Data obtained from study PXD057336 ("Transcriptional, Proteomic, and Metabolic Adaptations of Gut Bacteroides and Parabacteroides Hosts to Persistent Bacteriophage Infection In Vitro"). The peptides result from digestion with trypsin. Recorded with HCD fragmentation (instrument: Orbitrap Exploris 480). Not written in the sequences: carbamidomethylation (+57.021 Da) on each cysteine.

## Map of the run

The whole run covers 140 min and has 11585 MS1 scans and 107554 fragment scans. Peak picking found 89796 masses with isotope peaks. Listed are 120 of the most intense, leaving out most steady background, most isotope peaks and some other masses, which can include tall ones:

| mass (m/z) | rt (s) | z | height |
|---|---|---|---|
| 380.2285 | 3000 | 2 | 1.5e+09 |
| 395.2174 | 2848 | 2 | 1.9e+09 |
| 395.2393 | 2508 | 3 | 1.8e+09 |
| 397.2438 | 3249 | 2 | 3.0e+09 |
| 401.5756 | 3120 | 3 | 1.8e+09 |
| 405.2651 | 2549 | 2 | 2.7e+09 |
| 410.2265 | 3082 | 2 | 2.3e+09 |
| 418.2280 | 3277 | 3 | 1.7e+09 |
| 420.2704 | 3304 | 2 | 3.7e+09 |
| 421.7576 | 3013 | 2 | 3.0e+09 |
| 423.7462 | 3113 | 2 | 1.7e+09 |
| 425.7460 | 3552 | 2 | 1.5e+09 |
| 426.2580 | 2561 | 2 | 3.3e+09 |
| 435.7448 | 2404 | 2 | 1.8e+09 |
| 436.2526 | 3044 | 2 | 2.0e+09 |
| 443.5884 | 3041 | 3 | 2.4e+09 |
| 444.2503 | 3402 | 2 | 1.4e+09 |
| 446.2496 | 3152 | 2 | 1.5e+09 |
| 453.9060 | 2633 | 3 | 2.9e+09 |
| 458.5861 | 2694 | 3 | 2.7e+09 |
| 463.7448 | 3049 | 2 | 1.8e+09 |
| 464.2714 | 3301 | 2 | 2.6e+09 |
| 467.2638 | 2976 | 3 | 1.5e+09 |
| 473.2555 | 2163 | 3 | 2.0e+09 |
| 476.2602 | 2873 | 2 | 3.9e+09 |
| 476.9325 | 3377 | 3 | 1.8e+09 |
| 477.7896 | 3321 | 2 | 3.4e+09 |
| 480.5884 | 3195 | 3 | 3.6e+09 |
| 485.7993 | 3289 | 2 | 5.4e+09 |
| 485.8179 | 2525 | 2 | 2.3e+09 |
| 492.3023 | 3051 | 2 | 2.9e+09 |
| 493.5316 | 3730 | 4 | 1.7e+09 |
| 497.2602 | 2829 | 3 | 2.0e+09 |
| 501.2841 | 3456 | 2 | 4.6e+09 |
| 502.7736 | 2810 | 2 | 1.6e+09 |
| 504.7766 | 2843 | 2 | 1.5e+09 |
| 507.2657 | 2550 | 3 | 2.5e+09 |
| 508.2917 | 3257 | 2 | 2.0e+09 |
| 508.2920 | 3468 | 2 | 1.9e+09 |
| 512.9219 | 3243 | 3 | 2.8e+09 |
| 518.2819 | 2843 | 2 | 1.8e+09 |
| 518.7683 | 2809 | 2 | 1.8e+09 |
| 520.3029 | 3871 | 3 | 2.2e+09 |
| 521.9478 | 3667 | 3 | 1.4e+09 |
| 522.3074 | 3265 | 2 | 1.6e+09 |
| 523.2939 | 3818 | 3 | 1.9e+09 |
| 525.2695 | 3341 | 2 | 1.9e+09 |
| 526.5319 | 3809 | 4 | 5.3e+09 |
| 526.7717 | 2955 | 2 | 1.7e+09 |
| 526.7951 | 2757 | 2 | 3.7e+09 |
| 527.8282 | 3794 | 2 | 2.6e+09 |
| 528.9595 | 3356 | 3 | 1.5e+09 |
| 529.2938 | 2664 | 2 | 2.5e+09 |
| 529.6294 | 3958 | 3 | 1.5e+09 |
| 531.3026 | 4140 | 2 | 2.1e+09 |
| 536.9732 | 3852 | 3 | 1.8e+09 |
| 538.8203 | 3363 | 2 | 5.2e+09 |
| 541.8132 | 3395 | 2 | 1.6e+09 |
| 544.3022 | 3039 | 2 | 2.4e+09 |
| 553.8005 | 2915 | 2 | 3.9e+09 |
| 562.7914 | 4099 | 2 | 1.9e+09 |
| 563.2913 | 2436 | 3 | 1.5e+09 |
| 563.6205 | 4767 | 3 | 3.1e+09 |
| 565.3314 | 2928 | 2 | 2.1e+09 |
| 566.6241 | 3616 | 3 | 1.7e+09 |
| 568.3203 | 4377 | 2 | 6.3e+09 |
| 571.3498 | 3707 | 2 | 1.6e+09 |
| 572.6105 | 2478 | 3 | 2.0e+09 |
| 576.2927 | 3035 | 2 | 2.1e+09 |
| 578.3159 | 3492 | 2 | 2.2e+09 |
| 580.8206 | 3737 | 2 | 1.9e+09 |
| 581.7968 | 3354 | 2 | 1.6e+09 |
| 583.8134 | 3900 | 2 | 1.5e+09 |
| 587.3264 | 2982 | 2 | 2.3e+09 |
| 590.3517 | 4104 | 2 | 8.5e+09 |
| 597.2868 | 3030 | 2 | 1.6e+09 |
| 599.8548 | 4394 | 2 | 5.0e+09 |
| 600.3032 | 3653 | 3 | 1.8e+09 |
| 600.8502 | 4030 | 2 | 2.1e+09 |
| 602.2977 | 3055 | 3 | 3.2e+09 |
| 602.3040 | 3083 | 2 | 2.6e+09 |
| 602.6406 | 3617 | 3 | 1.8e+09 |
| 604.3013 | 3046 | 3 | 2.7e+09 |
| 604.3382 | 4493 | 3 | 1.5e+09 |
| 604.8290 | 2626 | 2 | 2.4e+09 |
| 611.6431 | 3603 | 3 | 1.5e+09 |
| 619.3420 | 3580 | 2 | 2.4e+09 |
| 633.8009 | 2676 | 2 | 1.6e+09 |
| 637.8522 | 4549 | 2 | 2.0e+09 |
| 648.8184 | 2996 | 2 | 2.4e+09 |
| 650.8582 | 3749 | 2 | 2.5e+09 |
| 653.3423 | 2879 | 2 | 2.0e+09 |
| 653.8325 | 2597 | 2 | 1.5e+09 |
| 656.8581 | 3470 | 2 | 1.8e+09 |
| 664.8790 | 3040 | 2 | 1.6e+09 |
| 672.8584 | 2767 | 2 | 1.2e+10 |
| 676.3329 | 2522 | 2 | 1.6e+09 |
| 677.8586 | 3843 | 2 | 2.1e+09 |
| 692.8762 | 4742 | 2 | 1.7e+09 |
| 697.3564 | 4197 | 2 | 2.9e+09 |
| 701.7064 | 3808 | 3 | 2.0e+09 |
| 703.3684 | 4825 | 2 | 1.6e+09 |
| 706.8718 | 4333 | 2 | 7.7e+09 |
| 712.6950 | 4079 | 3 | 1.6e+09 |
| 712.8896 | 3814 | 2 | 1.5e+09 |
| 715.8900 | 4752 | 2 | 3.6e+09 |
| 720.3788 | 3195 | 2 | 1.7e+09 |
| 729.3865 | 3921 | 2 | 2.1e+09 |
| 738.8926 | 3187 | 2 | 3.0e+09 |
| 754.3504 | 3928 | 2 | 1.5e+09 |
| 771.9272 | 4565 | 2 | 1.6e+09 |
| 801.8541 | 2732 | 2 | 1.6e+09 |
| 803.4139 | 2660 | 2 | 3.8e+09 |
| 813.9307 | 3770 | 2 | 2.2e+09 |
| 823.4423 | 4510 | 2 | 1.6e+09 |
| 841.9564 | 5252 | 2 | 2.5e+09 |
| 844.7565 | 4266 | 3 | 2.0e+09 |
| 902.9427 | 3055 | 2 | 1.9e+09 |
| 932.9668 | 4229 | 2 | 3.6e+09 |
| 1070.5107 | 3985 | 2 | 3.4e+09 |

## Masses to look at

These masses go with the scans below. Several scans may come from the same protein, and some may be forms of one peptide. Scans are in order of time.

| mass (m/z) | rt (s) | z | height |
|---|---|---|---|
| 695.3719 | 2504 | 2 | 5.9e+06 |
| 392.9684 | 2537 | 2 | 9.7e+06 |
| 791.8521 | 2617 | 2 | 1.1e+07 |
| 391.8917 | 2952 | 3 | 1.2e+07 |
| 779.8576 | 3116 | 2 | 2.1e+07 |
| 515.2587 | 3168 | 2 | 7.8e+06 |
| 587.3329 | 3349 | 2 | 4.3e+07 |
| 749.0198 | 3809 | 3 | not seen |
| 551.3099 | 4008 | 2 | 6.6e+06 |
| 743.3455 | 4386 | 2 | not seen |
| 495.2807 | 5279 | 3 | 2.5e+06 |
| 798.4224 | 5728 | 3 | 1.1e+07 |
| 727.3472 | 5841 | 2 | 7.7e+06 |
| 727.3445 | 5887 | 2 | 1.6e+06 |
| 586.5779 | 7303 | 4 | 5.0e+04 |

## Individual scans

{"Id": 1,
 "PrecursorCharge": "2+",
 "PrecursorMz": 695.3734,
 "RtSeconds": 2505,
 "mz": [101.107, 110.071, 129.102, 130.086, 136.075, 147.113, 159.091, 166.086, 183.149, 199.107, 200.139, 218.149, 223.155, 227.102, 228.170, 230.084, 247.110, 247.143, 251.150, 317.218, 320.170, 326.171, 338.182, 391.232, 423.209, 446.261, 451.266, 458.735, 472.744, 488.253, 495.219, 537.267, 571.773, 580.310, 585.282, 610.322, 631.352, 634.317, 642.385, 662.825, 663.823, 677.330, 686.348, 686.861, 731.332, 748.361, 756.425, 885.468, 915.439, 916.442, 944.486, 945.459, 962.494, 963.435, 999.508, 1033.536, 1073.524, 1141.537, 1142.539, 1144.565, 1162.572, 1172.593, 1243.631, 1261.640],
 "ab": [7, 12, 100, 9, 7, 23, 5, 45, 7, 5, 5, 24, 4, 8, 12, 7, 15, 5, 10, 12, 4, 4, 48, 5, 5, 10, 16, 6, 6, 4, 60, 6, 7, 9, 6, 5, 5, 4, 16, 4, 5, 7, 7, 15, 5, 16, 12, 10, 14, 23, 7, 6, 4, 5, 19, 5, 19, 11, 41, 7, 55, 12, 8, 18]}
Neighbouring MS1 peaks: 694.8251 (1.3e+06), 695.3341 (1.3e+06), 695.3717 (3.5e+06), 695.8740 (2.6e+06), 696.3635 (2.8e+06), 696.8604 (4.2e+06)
ID: KVYNENPVEVAK
Confidence in the match: 0.99
Competing matches: none in contention
Assigned peaks: [(147.113, "y1"), (218.149, "y2"), (317.218, "y3"), (446.261, "y4"), (642.385, "y6"), (756.425, "y7"), (885.468, "y8"), (999.508, "y9"), (1162.572, "y10"), (1261.640, "y11"), (228.170, "b2"), (391.232, "b3"), (634.317, "b5"), (748.361, "b6"), (423.209, "b7^2"), (944.486, "b8"), (472.744, "b8^2"), (1073.524, "b9"), (537.267, "b9^2"), (1172.593, "b10"), (1243.631, "b11"), (129.102, "y1-H2O"), (130.086, "y1-NH3"), (200.139, "y2-H2O"), (1144.565, "y10-H2O"), (488.253, "b4-NH3"), (731.332, "b6-NH3"), (101.107, "a1"), (686.861, "prec-NH3^2"), (326.171, "PVE internal"), (136.075, "imm. Y")]

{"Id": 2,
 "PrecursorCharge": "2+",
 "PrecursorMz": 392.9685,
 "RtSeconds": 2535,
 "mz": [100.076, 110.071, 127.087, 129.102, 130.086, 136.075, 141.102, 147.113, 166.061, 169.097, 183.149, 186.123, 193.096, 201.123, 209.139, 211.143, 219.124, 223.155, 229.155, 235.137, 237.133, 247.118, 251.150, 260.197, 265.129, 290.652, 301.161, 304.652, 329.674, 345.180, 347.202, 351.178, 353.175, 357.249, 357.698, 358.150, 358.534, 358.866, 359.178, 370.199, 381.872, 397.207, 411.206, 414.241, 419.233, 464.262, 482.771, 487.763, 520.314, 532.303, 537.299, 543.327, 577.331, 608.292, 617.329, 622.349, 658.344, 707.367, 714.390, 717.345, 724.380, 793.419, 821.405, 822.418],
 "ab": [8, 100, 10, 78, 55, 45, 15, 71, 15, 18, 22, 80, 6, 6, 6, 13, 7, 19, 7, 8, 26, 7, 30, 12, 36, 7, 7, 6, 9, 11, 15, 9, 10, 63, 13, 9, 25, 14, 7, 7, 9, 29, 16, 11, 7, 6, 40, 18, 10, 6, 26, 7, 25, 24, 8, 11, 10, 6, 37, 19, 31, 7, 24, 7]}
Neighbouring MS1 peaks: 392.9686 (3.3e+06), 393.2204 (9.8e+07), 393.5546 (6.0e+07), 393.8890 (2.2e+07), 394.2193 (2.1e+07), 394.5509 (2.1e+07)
ID: unknown
A peptide near this m/z would explain some peaks: NVHLHGYPLK (3+, m/z 393.22): y1 147.113, y2 260.197, b3 351.178, y3 357.249, b4 464.262, y4 520.314, y5 577.331, b6 658.344, y6 714.390, b7 821.405

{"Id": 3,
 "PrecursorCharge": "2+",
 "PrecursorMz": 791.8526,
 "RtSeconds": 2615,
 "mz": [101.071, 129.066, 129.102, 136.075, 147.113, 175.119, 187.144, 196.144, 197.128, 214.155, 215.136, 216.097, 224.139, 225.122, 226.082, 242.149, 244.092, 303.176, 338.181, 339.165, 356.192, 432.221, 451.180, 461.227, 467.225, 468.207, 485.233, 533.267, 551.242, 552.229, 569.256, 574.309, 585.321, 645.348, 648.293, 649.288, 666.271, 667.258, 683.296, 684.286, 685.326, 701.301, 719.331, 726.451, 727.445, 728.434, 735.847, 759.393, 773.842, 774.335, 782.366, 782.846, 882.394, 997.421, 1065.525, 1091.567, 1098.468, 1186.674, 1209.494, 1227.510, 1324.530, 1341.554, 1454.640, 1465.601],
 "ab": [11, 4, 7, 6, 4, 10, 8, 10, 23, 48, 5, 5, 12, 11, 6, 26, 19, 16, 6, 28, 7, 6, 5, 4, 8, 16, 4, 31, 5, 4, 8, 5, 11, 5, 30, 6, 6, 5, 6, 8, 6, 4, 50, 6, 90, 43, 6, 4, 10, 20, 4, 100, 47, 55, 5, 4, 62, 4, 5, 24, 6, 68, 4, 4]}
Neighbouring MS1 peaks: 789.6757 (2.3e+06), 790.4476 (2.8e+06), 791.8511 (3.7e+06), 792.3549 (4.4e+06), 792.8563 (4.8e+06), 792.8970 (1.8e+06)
ID: QLNETDYADTEQR
Confidence in the match: 0.99
Competing matches: none in contention
Assigned peaks: [(175.119, "y1"), (303.176, "y2"), (432.221, "y3"), (533.267, "y4"), (648.293, "y5"), (719.331, "y6"), (882.394, "y7"), (997.421, "y8"), (1098.468, "y9"), (1227.510, "y10"), (1341.554, "y11"), (1454.640, "y12"), (242.149, "b2"), (356.192, "b3"), (485.233, "b4"), (1209.494, "y10-H2O"), (1324.530, "y11-NH3"), (224.139, "b2-H2O"), (225.122, "b2-NH3"), (338.181, "b3-H2O"), (339.165, "b3-NH3"), (467.225, "b4-H2O"), (468.207, "b4-NH3"), (569.256, "b5-NH3"), (683.296, "b6-H2O"), (684.286, "b6-NH3"), (101.071, "a1"), (214.155, "a2"), (782.846, "prec-H2O^2"), (216.097, "NE-CO internal"), (226.082, "NE-H2O internal"), (244.092, "NE internal"), (451.180, "TDYA internal"), (136.075, "imm. Y")]

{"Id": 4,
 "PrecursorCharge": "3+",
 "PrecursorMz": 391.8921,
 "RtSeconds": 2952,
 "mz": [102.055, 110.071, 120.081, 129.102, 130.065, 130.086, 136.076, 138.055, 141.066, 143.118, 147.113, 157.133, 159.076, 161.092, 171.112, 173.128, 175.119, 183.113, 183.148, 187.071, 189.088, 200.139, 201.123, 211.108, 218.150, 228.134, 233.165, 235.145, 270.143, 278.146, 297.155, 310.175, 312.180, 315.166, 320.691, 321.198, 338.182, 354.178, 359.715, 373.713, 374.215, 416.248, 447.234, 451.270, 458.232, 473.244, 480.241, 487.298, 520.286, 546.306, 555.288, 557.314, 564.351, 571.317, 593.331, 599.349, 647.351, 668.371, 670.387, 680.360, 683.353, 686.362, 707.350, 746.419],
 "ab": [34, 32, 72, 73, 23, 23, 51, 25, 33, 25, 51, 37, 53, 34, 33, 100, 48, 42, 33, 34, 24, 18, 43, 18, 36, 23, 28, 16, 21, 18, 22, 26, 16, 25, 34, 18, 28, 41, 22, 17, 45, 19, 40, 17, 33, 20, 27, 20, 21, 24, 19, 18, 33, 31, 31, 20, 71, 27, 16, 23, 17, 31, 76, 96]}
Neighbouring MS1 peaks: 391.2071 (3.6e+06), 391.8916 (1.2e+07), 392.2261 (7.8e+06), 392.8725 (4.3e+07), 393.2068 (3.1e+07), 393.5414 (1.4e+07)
ID: LNSIVTVHYK
Confidence in the match: 0.99
Competing matches: none in contention
Assigned peaks: [(147.113, "y1"), (310.175, "y2"), (447.234, "y3"), (546.306, "y4"), (647.351, "y5"), (746.419, "y6"), (373.713, "y6^2"), (228.134, "b2"), (315.166, "b3"), (129.102, "y1-H2O"), (130.086, "y1-NH3"), (211.108, "b2-NH3"), (297.155, "b3-H2O"), (200.139, "a2"), (338.182, "TVH internal"), (110.071, "imm. H"), (136.076, "imm. Y")]

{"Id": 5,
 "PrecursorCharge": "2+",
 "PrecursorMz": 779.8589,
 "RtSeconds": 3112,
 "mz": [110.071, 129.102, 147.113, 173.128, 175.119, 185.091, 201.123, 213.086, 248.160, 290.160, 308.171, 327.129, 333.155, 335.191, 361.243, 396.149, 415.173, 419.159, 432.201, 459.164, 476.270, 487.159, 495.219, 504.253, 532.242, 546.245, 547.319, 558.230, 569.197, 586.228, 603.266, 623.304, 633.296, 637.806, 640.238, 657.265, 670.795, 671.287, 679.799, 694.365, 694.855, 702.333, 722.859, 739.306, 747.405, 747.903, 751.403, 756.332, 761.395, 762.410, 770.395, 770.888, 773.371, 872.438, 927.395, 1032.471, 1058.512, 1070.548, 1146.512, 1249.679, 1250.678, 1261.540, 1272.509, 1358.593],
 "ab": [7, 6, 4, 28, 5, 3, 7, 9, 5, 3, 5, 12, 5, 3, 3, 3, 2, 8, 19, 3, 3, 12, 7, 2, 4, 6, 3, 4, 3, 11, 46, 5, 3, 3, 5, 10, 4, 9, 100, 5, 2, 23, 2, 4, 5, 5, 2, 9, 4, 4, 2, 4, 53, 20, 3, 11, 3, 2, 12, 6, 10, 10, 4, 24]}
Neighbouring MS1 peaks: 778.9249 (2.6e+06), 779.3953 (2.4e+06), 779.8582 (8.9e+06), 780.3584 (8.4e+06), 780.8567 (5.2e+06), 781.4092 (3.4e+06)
ID: SIPDNCVAVGNPCR
Confidence in the match: 0.99
Competing matches: none in contention
Assigned peaks: [(175.119, "y1"), (432.201, "y3"), (546.245, "y4"), (603.266, "y5"), (702.333, "y6"), (773.371, "y7"), (872.438, "y8"), (1032.471, "y9"), (1146.512, "y10"), (1261.540, "y11"), (1358.593, "y12"), (679.799, "y12^2"), (201.123, "b2"), (415.173, "y3-NH3"), (670.795, "y12-H2O^2"), (671.287, "y12-NH3^2"), (173.128, "a2"), (185.091, "PD-CO internal"), (213.086, "PD internal"), (327.129, "PDN internal"), (487.159, "PDNC internal"), (586.228, "PDNCV internal"), (657.265, "PDNCVA internal")]

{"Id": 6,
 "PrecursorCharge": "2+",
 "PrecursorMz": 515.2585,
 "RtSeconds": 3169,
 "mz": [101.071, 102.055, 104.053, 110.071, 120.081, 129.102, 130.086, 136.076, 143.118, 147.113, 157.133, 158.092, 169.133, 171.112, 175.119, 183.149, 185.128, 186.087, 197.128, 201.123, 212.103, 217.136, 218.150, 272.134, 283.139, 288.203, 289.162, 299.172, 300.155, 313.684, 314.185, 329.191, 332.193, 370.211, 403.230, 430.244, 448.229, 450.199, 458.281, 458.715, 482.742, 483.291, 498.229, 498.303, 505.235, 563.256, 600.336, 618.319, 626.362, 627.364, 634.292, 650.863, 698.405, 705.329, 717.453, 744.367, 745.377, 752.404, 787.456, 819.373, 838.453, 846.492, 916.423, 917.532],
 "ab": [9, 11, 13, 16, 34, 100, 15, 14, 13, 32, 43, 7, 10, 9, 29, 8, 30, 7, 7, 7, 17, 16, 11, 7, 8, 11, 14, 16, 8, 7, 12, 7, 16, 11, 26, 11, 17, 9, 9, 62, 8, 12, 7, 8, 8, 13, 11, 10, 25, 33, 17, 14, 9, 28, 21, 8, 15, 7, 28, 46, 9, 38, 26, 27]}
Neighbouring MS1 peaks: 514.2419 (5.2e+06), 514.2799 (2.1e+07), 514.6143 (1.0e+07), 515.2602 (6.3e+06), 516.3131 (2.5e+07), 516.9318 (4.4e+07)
ID: IPNAADWSR
Confidence in the match: 0.99
Competing matches: none in contention
Assigned peaks: [(175.119, "y1"), (448.229, "y3"), (563.256, "y4"), (634.292, "y5"), (705.329, "y6"), (819.373, "y7"), (916.423, "y8"), (458.715, "y8^2"), (158.092, "y1-NH3"), (450.199, "y8-NH3^2"), (183.149, "a2"), (283.139, "PNA internal")]

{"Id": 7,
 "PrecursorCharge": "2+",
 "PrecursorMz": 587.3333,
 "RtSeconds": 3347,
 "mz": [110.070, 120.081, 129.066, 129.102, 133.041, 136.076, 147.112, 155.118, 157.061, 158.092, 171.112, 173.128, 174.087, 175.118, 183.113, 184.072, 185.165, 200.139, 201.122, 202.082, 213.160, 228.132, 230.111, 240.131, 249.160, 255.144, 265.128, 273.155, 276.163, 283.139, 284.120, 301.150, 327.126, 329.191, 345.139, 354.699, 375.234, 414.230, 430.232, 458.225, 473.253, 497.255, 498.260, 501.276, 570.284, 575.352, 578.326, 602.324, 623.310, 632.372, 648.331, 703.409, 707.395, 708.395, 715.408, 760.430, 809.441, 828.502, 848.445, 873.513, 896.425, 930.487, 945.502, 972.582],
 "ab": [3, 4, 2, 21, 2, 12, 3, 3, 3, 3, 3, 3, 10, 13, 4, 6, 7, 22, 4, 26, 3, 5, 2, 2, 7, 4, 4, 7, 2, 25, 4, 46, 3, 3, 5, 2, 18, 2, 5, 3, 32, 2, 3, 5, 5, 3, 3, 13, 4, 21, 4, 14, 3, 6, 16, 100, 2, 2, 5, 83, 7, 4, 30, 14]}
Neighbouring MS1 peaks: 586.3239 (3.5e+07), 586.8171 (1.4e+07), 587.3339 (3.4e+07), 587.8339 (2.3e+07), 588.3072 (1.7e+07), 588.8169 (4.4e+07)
ID: NSVIGAGSIVTR
Confidence in the match: 0.99
Competing matches: none in contention
Assigned peaks: [(175.118, "y1"), (276.163, "y2"), (375.234, "y3"), (575.352, "y5"), (632.372, "y6"), (703.409, "y7"), (760.430, "y8"), (873.513, "y9"), (972.582, "y10"), (202.082, "b2"), (301.150, "b3"), (414.230, "b4"), (158.092, "y1-NH3"), (184.072, "b2-H2O"), (283.139, "b3-H2O"), (284.120, "b3-NH3"), (174.087, "a2"), (273.155, "a3"), (578.326, "prec-H2O^2"), (171.112, "IG internal"), (173.128, "SI-CO internal"), (183.113, "SI-H2O internal"), (185.165, "VI-CO internal"), (201.122, "SI internal"), (213.160, "VI internal")]
Likely also present: AGTDILTATPGR (2+, m/z 586.82): b2 129.066, b3 230.111, y3 329.191, b4 345.139, b5 458.225, y5 501.276, y6 602.324, y7 715.408

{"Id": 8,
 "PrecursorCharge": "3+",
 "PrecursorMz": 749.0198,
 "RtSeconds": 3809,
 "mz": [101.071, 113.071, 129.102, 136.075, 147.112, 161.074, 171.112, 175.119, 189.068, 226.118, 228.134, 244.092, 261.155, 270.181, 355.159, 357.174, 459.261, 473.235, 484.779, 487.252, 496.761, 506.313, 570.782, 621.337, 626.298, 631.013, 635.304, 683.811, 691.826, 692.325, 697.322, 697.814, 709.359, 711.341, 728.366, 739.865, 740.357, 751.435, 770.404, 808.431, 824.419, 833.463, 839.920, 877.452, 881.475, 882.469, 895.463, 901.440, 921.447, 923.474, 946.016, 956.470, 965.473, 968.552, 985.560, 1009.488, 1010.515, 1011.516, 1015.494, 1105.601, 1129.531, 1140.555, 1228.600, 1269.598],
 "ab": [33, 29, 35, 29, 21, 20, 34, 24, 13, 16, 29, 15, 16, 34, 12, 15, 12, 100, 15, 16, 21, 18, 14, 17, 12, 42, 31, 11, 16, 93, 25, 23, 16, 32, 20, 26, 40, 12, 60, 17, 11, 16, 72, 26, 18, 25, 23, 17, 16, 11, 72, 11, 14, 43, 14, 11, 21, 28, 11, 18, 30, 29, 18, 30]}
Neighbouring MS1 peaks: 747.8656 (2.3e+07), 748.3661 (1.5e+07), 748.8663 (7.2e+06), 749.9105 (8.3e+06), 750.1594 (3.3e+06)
ID: GMQSYPCTFSTPEKEEIIK
Confidence in the match: 0.90
Competing matches: none in contention
Assigned peaks: [(147.112, "y1"), (985.560, "y8"), (839.920, "y14^2"), (921.447, "y15^2"), (189.068, "b2"), (129.102, "y1-H2O"), (161.074, "a2"), (101.071, "imm. Q"), (136.075, "imm. Y")]
Likely also present: VAVVNNMPSIPDNK (2+, m/z 749.39): b2 171.112, y2 261.155, b3 270.181, y4 473.235, y7 770.404, y8 901.440, y10 1129.531, y11 1228.600

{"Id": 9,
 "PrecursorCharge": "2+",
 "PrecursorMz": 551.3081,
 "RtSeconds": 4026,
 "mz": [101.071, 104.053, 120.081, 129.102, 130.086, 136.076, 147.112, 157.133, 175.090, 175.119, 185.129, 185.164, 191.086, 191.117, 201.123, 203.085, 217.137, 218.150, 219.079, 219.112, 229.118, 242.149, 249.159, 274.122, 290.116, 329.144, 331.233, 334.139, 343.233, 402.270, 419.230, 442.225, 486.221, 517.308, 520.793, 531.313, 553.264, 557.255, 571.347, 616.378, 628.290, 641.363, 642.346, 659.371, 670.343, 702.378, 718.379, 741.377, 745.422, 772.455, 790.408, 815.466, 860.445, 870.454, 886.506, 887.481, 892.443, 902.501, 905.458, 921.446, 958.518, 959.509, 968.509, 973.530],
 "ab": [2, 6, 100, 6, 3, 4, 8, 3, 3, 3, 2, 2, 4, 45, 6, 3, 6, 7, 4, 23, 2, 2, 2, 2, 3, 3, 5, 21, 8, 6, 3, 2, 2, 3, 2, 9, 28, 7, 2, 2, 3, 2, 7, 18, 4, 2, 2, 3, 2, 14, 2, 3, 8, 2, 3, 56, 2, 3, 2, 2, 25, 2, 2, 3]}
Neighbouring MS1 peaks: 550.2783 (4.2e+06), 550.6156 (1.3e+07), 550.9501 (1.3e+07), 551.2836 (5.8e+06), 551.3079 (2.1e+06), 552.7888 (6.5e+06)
ID: unidentified

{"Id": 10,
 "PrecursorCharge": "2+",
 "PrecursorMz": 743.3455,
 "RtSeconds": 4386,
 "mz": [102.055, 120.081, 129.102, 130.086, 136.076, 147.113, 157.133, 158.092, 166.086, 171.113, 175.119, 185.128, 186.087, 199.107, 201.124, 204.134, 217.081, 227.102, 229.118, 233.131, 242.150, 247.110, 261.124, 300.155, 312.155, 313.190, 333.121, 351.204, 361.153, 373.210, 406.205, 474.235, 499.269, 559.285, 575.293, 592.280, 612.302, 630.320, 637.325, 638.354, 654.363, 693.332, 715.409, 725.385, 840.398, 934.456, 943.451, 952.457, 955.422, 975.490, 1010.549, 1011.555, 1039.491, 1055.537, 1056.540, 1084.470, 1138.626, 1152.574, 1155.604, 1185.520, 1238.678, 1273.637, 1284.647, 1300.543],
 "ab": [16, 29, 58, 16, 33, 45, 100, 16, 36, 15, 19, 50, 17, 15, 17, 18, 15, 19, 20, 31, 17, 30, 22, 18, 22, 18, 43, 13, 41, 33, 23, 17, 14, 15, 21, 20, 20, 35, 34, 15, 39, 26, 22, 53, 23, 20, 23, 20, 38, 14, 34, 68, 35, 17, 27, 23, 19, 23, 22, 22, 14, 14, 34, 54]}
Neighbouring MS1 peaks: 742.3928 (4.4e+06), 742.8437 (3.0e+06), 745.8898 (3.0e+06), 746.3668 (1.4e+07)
ID: DAM[+15.9949]LSNM[+15.9949]ACSLIK
Confidence in the match: 0.90
Competing matches: none in contention
Assigned peaks: [(147.113, "y1"), (952.457, "y8"), (1039.491, "y9"), (1152.574, "y10"), (129.102, "y1-H2O"), (130.086, "y1-NH3"), (934.456, "y8-H2O"), (975.490, "y9-CH4SO")]
Likely also present: AIDTEDFTWGSSR (2+, m/z 742.84): y1 175.119, b2 185.128, b3 300.155, y4 406.205, y5 592.280, y6 693.332, y7 840.398, y8 955.422, y9 1084.470, y10 1185.520, y11 1300.543

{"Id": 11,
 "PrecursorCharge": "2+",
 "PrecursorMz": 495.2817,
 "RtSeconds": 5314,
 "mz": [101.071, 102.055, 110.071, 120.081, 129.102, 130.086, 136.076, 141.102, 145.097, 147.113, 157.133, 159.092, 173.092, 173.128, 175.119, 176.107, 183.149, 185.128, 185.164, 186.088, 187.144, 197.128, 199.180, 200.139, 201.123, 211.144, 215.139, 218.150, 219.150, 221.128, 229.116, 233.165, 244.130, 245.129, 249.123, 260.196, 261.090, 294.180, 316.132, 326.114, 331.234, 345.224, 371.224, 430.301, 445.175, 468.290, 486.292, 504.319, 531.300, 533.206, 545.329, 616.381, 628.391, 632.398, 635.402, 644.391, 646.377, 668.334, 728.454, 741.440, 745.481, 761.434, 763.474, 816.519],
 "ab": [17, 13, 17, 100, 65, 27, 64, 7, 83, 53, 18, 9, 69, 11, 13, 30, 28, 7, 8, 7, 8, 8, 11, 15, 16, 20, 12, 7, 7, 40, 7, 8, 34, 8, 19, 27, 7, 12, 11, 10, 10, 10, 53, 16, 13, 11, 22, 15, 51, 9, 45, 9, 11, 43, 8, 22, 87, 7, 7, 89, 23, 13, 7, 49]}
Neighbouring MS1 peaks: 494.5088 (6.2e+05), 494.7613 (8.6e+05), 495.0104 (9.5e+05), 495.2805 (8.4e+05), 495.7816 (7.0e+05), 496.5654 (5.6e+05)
ID: no reliable match

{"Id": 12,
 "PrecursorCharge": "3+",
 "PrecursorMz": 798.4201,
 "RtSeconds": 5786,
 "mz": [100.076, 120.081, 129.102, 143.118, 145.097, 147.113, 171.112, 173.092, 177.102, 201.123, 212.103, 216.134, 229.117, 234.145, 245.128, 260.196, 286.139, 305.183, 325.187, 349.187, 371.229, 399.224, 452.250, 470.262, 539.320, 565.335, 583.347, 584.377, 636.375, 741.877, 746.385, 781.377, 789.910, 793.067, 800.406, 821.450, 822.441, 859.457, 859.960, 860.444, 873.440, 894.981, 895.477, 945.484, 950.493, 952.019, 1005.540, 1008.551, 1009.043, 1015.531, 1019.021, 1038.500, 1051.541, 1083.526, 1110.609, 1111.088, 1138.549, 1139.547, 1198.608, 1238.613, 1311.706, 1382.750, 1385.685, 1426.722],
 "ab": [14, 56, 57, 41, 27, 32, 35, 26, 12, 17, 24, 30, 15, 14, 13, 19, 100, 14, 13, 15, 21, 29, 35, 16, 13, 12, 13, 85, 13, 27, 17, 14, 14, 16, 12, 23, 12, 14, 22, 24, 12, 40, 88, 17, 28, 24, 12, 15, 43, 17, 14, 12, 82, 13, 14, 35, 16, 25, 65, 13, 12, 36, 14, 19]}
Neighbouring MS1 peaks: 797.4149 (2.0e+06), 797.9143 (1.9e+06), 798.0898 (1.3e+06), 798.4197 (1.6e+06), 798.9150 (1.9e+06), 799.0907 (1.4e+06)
ID: not identified

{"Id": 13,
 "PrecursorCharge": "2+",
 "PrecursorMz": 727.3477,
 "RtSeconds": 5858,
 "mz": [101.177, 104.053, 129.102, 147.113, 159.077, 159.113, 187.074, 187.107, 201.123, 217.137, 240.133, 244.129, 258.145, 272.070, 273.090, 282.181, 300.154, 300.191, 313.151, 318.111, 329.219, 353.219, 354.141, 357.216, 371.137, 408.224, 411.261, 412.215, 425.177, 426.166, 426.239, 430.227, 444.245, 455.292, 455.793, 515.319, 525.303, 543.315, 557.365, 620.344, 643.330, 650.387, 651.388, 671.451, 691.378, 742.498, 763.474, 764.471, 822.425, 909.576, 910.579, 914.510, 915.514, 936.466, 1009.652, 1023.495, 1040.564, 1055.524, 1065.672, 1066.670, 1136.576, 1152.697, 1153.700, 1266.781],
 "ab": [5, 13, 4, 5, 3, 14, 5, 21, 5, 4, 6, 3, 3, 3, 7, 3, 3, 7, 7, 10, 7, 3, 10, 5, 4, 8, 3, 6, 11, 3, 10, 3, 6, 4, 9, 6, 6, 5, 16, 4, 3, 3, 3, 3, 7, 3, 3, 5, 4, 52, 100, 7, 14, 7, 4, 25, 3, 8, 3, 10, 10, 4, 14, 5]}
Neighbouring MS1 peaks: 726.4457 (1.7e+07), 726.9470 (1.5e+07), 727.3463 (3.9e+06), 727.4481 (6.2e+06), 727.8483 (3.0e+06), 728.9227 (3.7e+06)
ID: DAMLSNMACSLIK
Confidence in the match: 0.99
Competing matches: none in contention
Assigned peaks: [(147.113, "y1"), (620.344, "y5"), (691.378, "y6"), (822.425, "y7"), (936.466, "y8"), (1023.495, "y9"), (1136.576, "y10"), (187.074, "b2"), (318.111, "b3"), (129.102, "y1-H2O"), (159.077, "a2"), (104.053, "imm. M")]

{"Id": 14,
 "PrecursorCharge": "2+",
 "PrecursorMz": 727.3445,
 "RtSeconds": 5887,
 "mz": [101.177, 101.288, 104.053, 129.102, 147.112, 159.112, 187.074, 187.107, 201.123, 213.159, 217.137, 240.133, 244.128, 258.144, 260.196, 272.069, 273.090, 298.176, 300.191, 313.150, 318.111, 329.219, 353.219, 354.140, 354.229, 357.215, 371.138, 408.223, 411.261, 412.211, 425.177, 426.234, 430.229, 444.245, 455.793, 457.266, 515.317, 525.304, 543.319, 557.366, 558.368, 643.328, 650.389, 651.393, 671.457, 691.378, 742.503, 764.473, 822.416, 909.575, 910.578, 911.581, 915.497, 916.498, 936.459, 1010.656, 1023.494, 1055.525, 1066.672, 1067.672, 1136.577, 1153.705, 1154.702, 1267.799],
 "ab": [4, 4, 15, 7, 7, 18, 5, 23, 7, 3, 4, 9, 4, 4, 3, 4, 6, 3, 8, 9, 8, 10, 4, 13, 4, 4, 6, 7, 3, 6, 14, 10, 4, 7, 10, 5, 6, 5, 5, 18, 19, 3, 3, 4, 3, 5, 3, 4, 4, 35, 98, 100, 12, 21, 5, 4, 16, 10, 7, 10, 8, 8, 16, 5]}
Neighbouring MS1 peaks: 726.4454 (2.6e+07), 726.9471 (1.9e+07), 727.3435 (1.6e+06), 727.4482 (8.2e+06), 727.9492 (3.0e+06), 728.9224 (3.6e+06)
Same precursor as scan 13 and at about the same time. Shared peaks include scan 13's b3, y1, y6, y7, y8, y9 and y10.
ID: DAMLSNMACSLIK
Confidence in the match: 0.90
Competing matches: none in contention
Assigned peaks: [(147.112, "y1"), (260.196, "y2"), (691.378, "y6"), (822.416, "y7"), (936.459, "y8"), (1023.494, "y9"), (1136.577, "y10"), (318.111, "b3"), (129.102, "y1-H2O"), (104.053, "imm. M")]

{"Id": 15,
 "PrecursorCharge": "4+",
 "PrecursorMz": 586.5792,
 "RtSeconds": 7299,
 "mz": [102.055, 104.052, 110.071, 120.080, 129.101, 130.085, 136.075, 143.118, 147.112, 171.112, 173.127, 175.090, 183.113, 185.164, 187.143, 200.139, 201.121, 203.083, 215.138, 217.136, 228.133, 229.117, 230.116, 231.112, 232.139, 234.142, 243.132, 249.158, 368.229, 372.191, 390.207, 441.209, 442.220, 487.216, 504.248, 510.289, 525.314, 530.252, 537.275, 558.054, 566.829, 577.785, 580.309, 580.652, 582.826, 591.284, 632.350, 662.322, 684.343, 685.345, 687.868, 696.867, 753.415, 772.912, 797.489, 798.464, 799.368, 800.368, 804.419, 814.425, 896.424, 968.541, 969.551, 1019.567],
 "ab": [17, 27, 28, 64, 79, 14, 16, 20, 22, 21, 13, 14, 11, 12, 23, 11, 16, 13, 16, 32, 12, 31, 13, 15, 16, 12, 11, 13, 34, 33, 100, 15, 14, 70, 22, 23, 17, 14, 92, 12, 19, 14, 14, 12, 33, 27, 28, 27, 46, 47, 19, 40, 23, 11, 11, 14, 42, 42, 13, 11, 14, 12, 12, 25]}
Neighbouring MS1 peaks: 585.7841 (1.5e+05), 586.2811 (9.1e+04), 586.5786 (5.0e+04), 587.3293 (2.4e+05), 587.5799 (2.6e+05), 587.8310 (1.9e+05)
ID: no reliable match

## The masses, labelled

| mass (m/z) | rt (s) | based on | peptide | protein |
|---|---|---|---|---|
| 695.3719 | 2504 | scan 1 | KVYNENPVEVAK | hisA |
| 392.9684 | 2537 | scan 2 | not assigned | - |
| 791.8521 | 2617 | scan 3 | QLNETDYADTEQR | Nodulation protein L (A0A415AQ09) |
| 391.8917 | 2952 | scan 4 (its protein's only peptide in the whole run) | LNSIVTVHYK | Peptidyl-prolyl cis-trans isomerase (A0AAQ0LK52) (rests on one peptide) |
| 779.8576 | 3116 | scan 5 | SIPDNCVAVGNPCR | Nodulation protein L (A0A415AQ09) |
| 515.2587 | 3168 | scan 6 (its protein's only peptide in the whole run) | IPNAADWSR | Maltose phosphorylase (A0A6N2TGR2) (rests on one peptide) |
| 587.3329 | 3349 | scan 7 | NSVIGAGSIVTR | Nodulation protein L (A0A415AQ09) |
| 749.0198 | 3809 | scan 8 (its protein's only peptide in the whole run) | GMQSYPCTFSTPEKEEIIK | Glycosyl transferase family 2 (A0A6N2TSD5) (rests on one peptide) |
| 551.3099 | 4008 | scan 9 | not assigned | - |
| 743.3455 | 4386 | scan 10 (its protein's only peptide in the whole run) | DAM[+15.9949]LSNM[+15.9949]ACSLIK | rplQ (rests on one peptide) |
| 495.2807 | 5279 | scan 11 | not assigned | - |
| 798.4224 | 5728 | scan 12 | not assigned | - |
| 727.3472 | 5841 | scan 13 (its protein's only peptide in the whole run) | DAMLSNMACSLIK | rplQ (rests on one peptide) |
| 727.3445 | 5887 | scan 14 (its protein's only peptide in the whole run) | DAMLSNMACSLIK | rplQ (rests on one peptide) |
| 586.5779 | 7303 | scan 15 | not assigned | - |

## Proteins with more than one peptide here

- Scans 3, 5 and 7: 3 peptides of Nodulation protein L (DWX27_04760, A0A415AQ09, Bacteroides intestinalis). These scans cover residues 34-46 and 163-188 of its 198 residues.